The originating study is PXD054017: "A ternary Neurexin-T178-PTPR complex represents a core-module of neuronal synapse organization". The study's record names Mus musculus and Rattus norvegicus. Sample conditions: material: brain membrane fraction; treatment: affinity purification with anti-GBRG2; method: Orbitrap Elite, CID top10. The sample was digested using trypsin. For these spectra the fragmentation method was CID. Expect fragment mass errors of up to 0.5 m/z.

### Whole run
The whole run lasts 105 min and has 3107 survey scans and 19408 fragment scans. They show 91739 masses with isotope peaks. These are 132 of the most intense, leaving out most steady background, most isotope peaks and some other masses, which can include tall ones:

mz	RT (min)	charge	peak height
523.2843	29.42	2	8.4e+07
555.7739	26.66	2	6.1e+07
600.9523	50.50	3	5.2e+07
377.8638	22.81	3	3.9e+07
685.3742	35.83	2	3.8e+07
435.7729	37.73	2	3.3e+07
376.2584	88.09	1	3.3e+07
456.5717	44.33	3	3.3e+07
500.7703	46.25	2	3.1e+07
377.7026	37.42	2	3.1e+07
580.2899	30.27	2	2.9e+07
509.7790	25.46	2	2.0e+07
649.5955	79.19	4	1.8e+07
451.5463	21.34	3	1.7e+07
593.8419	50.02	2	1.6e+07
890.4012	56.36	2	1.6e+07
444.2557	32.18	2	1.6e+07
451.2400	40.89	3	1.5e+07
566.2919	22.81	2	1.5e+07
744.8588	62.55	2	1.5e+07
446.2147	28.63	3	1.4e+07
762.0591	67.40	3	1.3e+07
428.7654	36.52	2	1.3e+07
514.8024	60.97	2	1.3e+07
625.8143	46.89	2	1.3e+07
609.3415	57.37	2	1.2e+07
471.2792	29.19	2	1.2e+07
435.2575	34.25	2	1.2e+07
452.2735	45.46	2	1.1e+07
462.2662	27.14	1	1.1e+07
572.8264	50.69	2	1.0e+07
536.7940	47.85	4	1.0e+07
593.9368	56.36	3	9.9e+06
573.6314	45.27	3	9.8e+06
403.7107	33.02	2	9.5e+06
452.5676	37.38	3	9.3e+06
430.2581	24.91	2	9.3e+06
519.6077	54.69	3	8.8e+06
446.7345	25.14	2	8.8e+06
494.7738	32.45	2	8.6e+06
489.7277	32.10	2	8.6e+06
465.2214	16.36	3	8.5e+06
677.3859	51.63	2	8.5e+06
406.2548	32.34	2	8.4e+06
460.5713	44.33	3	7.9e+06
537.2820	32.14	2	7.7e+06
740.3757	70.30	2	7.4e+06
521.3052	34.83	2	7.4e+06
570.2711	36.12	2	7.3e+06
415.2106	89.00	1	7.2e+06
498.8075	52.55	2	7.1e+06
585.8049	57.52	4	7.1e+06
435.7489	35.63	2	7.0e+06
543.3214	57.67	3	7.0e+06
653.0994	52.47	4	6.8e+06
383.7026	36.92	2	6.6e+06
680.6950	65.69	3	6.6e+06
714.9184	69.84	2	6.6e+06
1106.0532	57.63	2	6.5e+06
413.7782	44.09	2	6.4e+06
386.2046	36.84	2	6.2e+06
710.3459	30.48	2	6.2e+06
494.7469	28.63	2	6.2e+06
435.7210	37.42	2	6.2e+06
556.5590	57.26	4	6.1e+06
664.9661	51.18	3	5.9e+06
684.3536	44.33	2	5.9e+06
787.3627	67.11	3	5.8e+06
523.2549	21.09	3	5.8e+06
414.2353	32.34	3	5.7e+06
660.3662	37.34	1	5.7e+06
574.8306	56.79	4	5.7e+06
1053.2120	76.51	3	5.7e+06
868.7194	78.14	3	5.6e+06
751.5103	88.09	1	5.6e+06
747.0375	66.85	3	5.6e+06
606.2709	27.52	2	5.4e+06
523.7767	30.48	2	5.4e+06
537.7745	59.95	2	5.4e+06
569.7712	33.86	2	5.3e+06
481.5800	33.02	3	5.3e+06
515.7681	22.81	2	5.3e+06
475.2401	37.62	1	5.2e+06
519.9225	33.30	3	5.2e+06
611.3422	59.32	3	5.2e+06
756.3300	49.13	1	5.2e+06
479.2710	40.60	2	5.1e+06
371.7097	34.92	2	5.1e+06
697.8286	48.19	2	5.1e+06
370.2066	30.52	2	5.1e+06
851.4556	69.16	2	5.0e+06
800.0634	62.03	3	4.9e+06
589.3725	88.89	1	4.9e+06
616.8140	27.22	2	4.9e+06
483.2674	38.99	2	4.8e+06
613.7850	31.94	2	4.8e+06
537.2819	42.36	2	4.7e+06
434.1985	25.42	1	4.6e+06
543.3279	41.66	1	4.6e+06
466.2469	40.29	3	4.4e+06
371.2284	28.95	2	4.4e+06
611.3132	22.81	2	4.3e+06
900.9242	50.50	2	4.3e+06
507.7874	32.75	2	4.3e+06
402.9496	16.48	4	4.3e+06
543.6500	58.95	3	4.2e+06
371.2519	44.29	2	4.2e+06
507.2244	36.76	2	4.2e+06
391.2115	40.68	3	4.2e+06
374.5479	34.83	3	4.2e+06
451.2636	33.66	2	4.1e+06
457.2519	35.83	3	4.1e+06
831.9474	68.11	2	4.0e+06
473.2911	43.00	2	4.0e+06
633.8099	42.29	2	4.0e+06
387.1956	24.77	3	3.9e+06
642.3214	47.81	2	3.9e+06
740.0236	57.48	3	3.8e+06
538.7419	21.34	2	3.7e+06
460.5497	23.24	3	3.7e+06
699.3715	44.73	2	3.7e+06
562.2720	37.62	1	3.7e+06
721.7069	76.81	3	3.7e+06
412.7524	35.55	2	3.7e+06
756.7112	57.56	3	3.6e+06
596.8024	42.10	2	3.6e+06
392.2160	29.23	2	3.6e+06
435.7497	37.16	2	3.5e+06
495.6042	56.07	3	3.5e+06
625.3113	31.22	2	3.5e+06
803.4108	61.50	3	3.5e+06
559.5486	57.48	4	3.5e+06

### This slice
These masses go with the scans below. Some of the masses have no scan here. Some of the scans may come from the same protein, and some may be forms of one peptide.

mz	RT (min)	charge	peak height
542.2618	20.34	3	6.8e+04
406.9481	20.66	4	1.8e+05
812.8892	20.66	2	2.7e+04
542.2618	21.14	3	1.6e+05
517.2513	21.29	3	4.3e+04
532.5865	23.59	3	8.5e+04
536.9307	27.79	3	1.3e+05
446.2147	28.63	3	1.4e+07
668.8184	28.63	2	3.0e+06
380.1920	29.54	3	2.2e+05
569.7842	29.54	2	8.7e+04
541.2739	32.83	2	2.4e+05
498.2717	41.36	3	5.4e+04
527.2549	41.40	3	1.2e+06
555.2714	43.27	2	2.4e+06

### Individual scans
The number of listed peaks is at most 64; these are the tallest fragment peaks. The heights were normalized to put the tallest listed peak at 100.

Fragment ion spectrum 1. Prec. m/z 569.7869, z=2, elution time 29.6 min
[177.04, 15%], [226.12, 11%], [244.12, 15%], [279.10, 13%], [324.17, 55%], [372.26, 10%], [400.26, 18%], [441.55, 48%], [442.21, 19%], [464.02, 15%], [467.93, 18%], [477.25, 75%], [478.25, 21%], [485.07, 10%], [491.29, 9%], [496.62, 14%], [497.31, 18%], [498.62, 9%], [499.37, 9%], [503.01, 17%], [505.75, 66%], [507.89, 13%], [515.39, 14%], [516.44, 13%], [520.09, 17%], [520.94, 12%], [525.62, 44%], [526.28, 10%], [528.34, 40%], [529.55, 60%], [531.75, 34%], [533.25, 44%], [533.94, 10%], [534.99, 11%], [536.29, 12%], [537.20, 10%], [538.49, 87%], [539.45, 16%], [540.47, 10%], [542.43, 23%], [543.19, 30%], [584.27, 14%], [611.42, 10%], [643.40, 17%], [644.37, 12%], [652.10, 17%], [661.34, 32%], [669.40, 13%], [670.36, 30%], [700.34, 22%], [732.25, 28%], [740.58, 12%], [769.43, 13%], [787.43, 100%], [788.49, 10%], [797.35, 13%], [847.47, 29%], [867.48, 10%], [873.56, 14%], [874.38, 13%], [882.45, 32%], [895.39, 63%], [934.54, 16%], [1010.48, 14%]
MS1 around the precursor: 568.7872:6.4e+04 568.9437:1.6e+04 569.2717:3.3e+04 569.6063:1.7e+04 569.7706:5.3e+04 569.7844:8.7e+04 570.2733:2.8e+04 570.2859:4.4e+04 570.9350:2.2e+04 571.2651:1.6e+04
Best match: (+57.02)-FFSGDRGAPK
Confidence in the match: good
From: Isoform 4 of Myelin basic protein (Mbp, P04370-4) (or a close relative)
Ion assignments: [(244.12, "y_2"), (372.26, "y_4"), (528.34, "y_5"), (643.40, "y_6"), (700.34, "y_7"), (787.43, "y_8"), (934.54, "y_9"), (467.93, "y_9++"), (611.42, "b_5"), (895.39, "b_8"), (226.12, "y_2-H2O"), (769.43, "y_8-H2O"), (177.04, "a_1"), (324.17, "a_2"), (788.49, "y_8 isotope")]

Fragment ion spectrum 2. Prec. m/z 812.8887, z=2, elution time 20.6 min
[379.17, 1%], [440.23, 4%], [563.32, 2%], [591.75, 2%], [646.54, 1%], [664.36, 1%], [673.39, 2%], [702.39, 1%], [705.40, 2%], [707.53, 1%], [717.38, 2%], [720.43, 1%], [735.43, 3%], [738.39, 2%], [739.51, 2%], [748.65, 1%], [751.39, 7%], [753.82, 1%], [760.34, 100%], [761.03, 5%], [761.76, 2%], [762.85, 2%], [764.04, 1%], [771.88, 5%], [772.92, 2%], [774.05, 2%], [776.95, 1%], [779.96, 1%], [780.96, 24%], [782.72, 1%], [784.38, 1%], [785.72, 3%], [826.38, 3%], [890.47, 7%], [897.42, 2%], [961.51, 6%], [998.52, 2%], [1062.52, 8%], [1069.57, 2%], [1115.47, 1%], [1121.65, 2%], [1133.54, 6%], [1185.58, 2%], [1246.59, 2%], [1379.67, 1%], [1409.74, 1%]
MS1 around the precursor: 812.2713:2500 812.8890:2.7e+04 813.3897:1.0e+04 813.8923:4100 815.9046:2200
Best match: SKYLATASTM(+15.99)DH(+57.02)AR
Confidence in the match: good
From: Isoform 4 of Myelin basic protein (Mbp, P04370-4) (or a close relative)
Ion assignments: [(440.23, "y_3"), (890.47, "y_7"), (961.51, "y_8"), (1062.52, "y_9"), (1133.54, "y_10"), (705.40, "y_12++"), (735.43, "b_7"), (1185.58, "b_11"), (1379.67, "b_12"), (760.34, "y_13-H2O++"), (717.38, "b_7-H2O")]

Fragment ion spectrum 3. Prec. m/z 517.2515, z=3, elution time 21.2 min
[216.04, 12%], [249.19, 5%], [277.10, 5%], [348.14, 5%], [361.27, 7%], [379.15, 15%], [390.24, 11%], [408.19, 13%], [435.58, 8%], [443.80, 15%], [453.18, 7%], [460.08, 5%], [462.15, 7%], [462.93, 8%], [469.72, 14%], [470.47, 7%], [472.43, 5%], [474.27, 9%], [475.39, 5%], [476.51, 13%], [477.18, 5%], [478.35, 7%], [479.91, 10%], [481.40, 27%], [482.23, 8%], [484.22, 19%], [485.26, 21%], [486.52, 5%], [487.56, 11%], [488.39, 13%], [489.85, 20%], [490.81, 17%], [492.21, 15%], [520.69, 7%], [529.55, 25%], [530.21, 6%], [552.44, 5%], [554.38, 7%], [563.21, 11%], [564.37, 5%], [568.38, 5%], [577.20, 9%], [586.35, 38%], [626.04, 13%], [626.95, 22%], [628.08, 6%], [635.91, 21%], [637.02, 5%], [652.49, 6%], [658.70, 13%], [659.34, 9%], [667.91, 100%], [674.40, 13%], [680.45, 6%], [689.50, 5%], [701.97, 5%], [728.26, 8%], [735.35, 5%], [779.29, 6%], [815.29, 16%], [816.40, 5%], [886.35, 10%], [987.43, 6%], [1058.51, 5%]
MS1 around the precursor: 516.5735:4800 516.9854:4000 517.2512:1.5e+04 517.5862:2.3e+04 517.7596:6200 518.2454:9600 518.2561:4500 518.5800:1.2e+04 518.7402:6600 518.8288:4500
Compared with scan 2, the neutral mass is about 75.03 Da lighter. The peaks in common include that scan's b_7. Shifted by that mass, divided by the ion's charge: scan 2's y_7 to 815.29, y_8 to 886.35, y_9 to 987.43, y_10 to 1058.51, y_12++ to 667.91.
Best match: SKYLATASTM(+15.99)D(-18.01)HAR
Confidence in the match: tentative
Other candidates: SKYLATAST(-18.01)M(+15.99)DHAR (speculative)
From: Isoform 4 of Myelin basic protein (Mbp, P04370-4) (or a close relative), if the peptide is right
Ion assignments for the first candidate: [(728.26, "y_6"), (815.29, "y_7"), (408.19, "y_7++"), (886.35, "y_8"), (443.80, "y_8++"), (987.43, "y_9"), (1058.51, "y_10"), (529.55, "y_10++"), (586.35, "y_11++"), (667.91, "y_12++"), (488.39, "y_13+++"), (216.04, "b_2"), (379.15, "b_3"), (492.21, "b_4"), (563.21, "b_5"), (735.35, "b_7"), (485.26, "y_9-H2O++"), (520.69, "y_10-H2O++"), (577.20, "y_11-H2O++"), (658.70, "y_12-H2O++"), (474.27, "b_4-H2O"), (435.58, "b_12+++ or y_8-NH3++"), (564.37, "b_5 isotope"), (816.40, "y_7 isotope")]

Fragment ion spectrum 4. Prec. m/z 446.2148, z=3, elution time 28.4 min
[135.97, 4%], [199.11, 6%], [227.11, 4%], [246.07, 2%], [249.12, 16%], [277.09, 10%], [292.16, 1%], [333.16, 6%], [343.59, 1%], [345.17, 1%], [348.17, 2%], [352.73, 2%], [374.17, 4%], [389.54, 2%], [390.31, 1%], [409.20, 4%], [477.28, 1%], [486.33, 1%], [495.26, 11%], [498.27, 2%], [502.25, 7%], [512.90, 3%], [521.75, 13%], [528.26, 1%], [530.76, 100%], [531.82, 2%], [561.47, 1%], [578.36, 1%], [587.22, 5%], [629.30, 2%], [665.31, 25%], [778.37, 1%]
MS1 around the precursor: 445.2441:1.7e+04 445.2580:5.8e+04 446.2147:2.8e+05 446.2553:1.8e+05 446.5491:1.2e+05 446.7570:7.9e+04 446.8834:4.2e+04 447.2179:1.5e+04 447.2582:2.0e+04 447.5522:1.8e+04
Best match: YLATASTMDHAR
Confidence in the match: firm
From: Isoform 4 of Myelin basic protein (Mbp, P04370-4) (or a close relative)
Ion assignments: [(409.20, "y_7++"), (495.26, "y_9++"), (530.76, "y_10++"), (587.22, "y_11++"), (277.09, "b_2"), (521.75, "y_10-H2O++"), (502.25, "b_5-H2O"), (249.12, "a_2")]

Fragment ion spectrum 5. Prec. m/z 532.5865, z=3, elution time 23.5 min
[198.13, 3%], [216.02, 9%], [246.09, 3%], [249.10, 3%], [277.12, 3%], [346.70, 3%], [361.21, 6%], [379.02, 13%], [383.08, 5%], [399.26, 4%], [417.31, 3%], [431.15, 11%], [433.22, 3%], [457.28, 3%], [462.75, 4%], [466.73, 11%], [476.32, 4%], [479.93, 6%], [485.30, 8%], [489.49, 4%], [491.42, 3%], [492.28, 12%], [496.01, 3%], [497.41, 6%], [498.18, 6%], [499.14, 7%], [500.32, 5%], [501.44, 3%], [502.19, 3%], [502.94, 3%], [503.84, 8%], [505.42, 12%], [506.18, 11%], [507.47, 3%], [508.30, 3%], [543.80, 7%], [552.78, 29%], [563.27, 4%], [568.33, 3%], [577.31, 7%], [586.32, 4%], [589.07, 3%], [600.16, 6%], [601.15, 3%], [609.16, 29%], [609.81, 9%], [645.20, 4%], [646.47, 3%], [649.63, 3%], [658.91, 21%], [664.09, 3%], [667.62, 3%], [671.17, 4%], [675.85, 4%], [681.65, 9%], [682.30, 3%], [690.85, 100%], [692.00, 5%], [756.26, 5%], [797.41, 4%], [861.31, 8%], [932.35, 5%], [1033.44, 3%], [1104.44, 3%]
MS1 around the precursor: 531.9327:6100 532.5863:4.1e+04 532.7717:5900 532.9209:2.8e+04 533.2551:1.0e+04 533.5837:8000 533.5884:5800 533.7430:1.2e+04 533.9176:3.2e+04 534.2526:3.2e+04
Best match: SKYLATAS(+27.99)TM(+15.99)DHAR
Confidence in the match: tentative
Other candidates: SKYLATAST(+27.99)M(+15.99)DHAR (tentative)
From: Isoform 4 of Myelin basic protein (Mbp, P04370-4) (or a close relative)
Ion assignments for the first candidate: [(246.09, "y_2"), (383.08, "y_3"), (498.18, "y_4"), (645.20, "y_5"), (861.31, "y_7"), (431.15, "y_7++"), (932.35, "y_8"), (466.73, "y_8++"), (1033.44, "y_9"), (1104.44, "y_10"), (552.78, "y_10++"), (609.16, "y_11++"), (690.85, "y_12++"), (503.84, "y_13+++"), (216.02, "b_2"), (379.02, "b_3"), (492.28, "b_4"), (563.27, "b_5"), (476.32, "b_9++"), (675.85, "b_12++"), (681.65, "y_12-H2O++"), (198.13, "b_2-H2O"), (361.21, "b_3-H2O")]

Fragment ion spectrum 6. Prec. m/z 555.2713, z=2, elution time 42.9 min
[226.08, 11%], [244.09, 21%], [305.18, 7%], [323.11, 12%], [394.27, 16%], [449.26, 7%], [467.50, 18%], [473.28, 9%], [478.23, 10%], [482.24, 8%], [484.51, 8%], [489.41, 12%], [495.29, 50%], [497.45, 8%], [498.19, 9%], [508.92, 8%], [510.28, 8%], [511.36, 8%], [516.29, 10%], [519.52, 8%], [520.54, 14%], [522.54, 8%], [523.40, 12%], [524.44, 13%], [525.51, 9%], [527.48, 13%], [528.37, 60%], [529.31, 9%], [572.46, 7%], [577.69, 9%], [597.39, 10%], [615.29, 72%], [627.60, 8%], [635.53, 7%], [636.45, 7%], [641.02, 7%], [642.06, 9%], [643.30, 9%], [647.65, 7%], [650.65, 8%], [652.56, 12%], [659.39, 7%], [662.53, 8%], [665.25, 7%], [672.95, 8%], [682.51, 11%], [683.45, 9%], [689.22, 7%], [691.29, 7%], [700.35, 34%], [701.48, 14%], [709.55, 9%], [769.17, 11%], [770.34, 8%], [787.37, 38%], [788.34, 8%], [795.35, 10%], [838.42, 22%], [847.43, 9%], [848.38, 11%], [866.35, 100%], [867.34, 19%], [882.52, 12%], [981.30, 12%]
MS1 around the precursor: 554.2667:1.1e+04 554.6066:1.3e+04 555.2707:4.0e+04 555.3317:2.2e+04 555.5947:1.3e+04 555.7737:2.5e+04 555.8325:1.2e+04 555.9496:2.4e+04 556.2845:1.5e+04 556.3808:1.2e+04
Best match: unidentified

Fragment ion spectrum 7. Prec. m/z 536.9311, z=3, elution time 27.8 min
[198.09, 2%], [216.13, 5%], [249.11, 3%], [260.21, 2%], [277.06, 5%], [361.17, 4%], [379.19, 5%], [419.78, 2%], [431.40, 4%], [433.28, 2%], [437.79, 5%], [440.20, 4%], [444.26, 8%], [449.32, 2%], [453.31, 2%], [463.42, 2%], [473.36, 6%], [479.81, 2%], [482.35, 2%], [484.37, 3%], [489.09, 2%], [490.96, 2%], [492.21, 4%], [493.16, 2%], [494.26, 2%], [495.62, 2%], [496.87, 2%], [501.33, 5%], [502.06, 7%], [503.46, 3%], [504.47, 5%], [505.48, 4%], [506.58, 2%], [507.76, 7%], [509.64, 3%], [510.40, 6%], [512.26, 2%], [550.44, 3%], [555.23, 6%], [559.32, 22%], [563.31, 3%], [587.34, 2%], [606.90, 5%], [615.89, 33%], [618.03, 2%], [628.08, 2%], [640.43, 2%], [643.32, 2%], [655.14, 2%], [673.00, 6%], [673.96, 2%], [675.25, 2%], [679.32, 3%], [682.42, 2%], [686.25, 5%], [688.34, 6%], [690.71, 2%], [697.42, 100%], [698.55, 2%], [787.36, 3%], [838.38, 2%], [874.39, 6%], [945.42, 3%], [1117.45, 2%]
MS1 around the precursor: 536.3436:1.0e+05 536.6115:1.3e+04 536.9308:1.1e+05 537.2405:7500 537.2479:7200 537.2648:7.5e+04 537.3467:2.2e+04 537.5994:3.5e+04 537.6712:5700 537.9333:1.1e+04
Relative to scan 2, the neutral mass is about 15.99 Da lighter. Shared peaks include that scan's y_3. Shifted by that mass, divided by the ion's charge: that scan's y_7 to 874.39, y_8 to 945.42, y_10 to 1117.45, y_12++ to 697.42.
Best match: SKYLATASTMDH(+57.02)AR
Confidence in the match: good
From: Isoform 4 of Myelin basic protein (Mbp, P04370-4) (or a close relative)
Ion assignments: [(440.20, "y_3"), (555.23, "y_4"), (686.25, "y_5"), (787.36, "y_6"), (874.39, "y_7"), (437.79, "y_7++"), (945.42, "y_8"), (473.36, "y_8++"), (1117.45, "y_10"), (559.32, "y_10++"), (615.89, "y_11++"), (697.42, "y_12++"), (216.13, "b_2"), (379.19, "b_3"), (492.21, "b_4"), (563.31, "b_5"), (682.42, "b_12++"), (688.34, "y_12-H2O++"), (361.17, "b_3-H2O"), (493.16, "b_4 isotope")]

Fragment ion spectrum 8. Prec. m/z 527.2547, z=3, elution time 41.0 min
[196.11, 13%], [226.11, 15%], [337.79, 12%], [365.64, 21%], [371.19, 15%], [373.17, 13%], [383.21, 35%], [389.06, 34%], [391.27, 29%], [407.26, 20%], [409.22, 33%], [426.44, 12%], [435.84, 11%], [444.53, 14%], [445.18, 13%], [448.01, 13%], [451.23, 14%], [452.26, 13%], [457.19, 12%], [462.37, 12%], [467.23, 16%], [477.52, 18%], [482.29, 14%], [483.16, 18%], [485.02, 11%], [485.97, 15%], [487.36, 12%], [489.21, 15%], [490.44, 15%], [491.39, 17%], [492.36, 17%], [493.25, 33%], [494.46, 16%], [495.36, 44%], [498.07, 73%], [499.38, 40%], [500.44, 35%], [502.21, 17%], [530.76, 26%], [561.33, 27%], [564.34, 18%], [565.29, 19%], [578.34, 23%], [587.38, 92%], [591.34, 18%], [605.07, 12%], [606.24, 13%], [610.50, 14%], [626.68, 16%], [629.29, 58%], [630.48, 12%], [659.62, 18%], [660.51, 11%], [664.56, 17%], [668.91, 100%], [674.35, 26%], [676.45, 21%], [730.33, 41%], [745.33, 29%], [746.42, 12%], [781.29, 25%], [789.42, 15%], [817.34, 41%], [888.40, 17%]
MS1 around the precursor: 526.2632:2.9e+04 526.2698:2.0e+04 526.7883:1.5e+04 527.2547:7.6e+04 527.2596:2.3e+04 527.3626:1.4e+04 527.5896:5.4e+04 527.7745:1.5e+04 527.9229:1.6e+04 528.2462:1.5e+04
Best match: (+27.99)-SKYLATASTMDHAR
Confidence in the match: tentative
Other candidates: SK(+27.99)YLATASTMDHAR (speculative); S(+27.99)KYLATASTMDHAR (speculative)
From: Isoform 4 of Myelin basic protein (Mbp, P04370-4) (or a close relative)
Ion assignments for the first candidate: [(383.21, "y_3"), (498.07, "y_4"), (629.29, "y_5"), (730.33, "y_6"), (817.34, "y_7"), (409.22, "y_7++"), (888.40, "y_8"), (495.36, "y_9++"), (530.76, "y_10++"), (587.38, "y_11++"), (668.91, "y_12++"), (407.26, "b_3"), (591.34, "b_5"), (226.11, "b_2-H2O"), (674.35, "b_6-H2O"), (745.33, "b_7-H2O"), (630.48, "y_5 isotope"), (746.42, "b_7-H2O isotope")]

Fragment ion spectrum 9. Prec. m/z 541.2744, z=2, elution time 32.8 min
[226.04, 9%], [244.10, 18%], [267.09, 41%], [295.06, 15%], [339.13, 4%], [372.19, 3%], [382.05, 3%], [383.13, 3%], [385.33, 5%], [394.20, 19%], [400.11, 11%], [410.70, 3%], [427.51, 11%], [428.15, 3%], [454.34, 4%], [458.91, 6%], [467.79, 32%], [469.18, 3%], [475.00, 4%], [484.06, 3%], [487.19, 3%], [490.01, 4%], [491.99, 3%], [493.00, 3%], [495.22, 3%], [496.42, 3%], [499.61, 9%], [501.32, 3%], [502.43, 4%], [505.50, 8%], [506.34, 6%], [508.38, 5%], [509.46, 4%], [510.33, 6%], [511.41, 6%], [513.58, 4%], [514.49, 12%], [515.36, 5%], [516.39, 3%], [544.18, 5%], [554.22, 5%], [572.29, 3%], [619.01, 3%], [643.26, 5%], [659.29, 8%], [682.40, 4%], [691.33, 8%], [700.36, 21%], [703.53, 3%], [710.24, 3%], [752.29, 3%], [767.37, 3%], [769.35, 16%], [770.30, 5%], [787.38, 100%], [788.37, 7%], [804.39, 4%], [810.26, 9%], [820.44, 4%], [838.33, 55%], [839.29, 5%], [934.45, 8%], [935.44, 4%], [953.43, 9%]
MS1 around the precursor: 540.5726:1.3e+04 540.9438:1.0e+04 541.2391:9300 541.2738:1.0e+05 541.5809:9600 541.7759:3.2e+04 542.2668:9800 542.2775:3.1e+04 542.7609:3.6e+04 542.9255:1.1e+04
Against scan 1, this peptide measures about 57.02 Da lighter. Recurring here: scan 1's y_2, y_4, y_6, y_7, y_8, y_9 and y_9++. Moved by the same mass: that scan's b_5 to 554.22, b_8 to 838.33.
Best match: FFSGDRGAPK
Confidence in the match: firm
From: Isoform 4 of Myelin basic protein (Mbp, P04370-4) (or a close relative)
Ion assignments: [(244.10, "y_2"), (372.19, "y_4"), (643.26, "y_6"), (700.36, "y_7"), (787.38, "y_8"), (394.20, "y_8++"), (934.45, "y_9"), (467.79, "y_9++"), (295.06, "b_2"), (382.05, "b_3"), (554.22, "b_5"), (710.24, "b_6"), (767.37, "b_7"), (838.33, "b_8"), (935.44, "b_9"), (226.04, "y_2-H2O"), (510.33, "y_5-H2O"), (769.35, "y_8-H2O"), (820.44, "b_8-H2O"), (267.09, "a_2"), (788.37, "y_8 isotope"), (839.29, "b_8 isotope")]

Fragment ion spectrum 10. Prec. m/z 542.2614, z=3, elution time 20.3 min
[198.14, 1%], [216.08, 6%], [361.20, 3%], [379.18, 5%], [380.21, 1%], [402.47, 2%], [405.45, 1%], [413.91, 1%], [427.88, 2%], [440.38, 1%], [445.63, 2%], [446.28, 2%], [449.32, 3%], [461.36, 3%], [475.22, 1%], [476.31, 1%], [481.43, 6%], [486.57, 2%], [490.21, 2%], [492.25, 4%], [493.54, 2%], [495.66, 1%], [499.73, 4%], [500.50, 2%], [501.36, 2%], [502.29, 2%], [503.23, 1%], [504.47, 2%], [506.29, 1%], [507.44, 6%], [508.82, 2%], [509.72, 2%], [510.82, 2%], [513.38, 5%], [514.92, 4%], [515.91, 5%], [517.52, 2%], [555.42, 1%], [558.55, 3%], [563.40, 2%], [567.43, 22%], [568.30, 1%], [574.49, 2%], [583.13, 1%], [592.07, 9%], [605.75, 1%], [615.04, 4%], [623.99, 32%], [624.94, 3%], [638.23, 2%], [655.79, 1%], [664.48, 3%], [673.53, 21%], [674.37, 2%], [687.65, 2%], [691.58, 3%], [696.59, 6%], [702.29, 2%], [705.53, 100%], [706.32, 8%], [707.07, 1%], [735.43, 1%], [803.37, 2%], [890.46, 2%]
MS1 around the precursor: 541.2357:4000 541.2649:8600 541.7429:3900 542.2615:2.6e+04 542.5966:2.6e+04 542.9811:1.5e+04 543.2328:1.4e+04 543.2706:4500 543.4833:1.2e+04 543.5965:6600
Against scan 7, this peptide measures about 15.99 Da heavier. Recurring here: that scan's b_2, b_3, b_4 and b_5. Moved by the same mass, divided by the ion's charge: scan 7's y_7 to 890.46, y_7++ to 445.63, y_8++ to 481.43, y_10++ to 567.43, y_11++ to 623.99.
Best match: SKYLATASTM(+15.99)DH(+57.02)AR
Confidence in the match: fair
Other candidates: SKYLATASTM(+15.99)D(+57.02)HAR (speculative)
From: Isoform 4 of Myelin basic protein (Mbp, P04370-4) (or a close relative), if the peptide is right
Ion assignments for the first candidate: [(890.46, "y_7"), (445.63, "y_7++"), (481.43, "y_8++"), (567.43, "y_10++"), (623.99, "y_11++"), (705.53, "y_12++"), (216.08, "b_2"), (379.18, "b_3"), (492.25, "b_4"), (563.40, "b_5"), (664.48, "b_6"), (361.20, "b_3-H2O"), (380.21, "b_3 isotope")]

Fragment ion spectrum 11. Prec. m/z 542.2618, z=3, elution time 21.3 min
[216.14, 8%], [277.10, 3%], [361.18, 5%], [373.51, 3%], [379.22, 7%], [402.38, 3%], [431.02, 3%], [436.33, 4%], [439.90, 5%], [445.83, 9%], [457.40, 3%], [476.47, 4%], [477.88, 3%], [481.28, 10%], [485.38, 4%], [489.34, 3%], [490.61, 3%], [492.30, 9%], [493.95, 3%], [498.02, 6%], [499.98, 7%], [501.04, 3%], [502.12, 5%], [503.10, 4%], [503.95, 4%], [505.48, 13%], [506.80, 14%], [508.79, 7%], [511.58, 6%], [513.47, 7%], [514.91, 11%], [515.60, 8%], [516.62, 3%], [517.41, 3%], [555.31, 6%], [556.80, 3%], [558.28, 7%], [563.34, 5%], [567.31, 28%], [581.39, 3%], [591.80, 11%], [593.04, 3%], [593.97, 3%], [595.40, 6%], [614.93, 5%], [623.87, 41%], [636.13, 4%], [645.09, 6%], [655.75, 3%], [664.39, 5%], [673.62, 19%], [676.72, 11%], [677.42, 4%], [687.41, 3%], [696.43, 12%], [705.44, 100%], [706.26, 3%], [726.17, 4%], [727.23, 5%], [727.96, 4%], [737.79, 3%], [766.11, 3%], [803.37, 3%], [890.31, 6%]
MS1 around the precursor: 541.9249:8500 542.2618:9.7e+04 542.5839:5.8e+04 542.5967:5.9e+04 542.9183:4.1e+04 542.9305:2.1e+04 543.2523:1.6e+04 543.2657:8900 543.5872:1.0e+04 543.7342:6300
Relative to scan 7, the neutral mass is about 15.99 Da heavier. The peaks in common include scan 7's b_2, b_3, b_4, b_5 and y_4. Shifted by that mass, divided by the ion's charge: scan 7's y_6 to 803.37, y_7 to 890.31, y_7++ to 445.83, y_8++ to 481.28, y_10++ to 567.31.
Best match: SKYLATASTM(+15.99)DH(+57.02)AR
Confidence in the match: tentative
Other candidates: SKYLATASTM(+15.99)D(+57.02)HAR (speculative)
From: Isoform 4 of Myelin basic protein (Mbp, P04370-4) (or a close relative), if the peptide is right
Ion assignments for the first candidate: [(555.31, "y_4"), (803.37, "y_6"), (890.31, "y_7"), (445.83, "y_7++"), (481.28, "y_8++"), (567.31, "y_10++"), (623.87, "y_11++"), (705.44, "y_12++"), (216.14, "b_2"), (379.22, "b_3"), (492.30, "b_4"), (563.34, "b_5"), (664.39, "b_6"), (696.43, "y_12-H2O++"), (361.18, "b_3-H2O")]

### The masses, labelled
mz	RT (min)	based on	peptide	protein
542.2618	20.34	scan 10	SKYLATASTM(+15.99)DH(+57.02)AR (uncertain)	Mbp (or a close relative), if the peptide is right
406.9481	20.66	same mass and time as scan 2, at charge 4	SKYLATASTM(+15.99)DH(+57.02)AR	Mbp (or a close relative)
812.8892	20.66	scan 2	SKYLATASTM(+15.99)DH(+57.02)AR	Mbp (or a close relative)
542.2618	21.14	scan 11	SKYLATASTM(+15.99)DH(+57.02)AR (uncertain)	Mbp (or a close relative), if the peptide is right
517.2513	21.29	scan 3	SKYLATASTM(+15.99)D(-18.01)HAR (uncertain)	Mbp (or a close relative), if the peptide is right
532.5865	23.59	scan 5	SKYLATAS(+27.99)TM(+15.99)DHAR (site uncertain)	Mbp (or a close relative)
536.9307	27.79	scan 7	SKYLATASTMDH(+57.02)AR	Mbp (or a close relative)
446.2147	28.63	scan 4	YLATASTMDHAR	Mbp (or a close relative)
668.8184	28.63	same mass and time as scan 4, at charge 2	YLATASTMDHAR	Mbp (or a close relative)
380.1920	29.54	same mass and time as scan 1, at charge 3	(+57.02)-FFSGDRGAPK	Mbp (or a close relative)
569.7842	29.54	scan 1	(+57.02)-FFSGDRGAPK	Mbp (or a close relative)
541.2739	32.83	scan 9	FFSGDRGAPK	Mbp (or a close relative)
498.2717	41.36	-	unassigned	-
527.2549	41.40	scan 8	(+27.99)-SKYLATASTMDHAR (site uncertain)	Mbp (or a close relative)
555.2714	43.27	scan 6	unassigned	-

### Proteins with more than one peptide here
- Scans 1, 2, 4, 5, 7, 8 and 9: 3 peptides of Isoform 4 of Myelin basic protein (Mbp, P04370-4). These scans cover residues 11-24 and 43-52 of its 195 residues. Each could also come from a close relative. Scans 3, 10 and 11 may belong here too.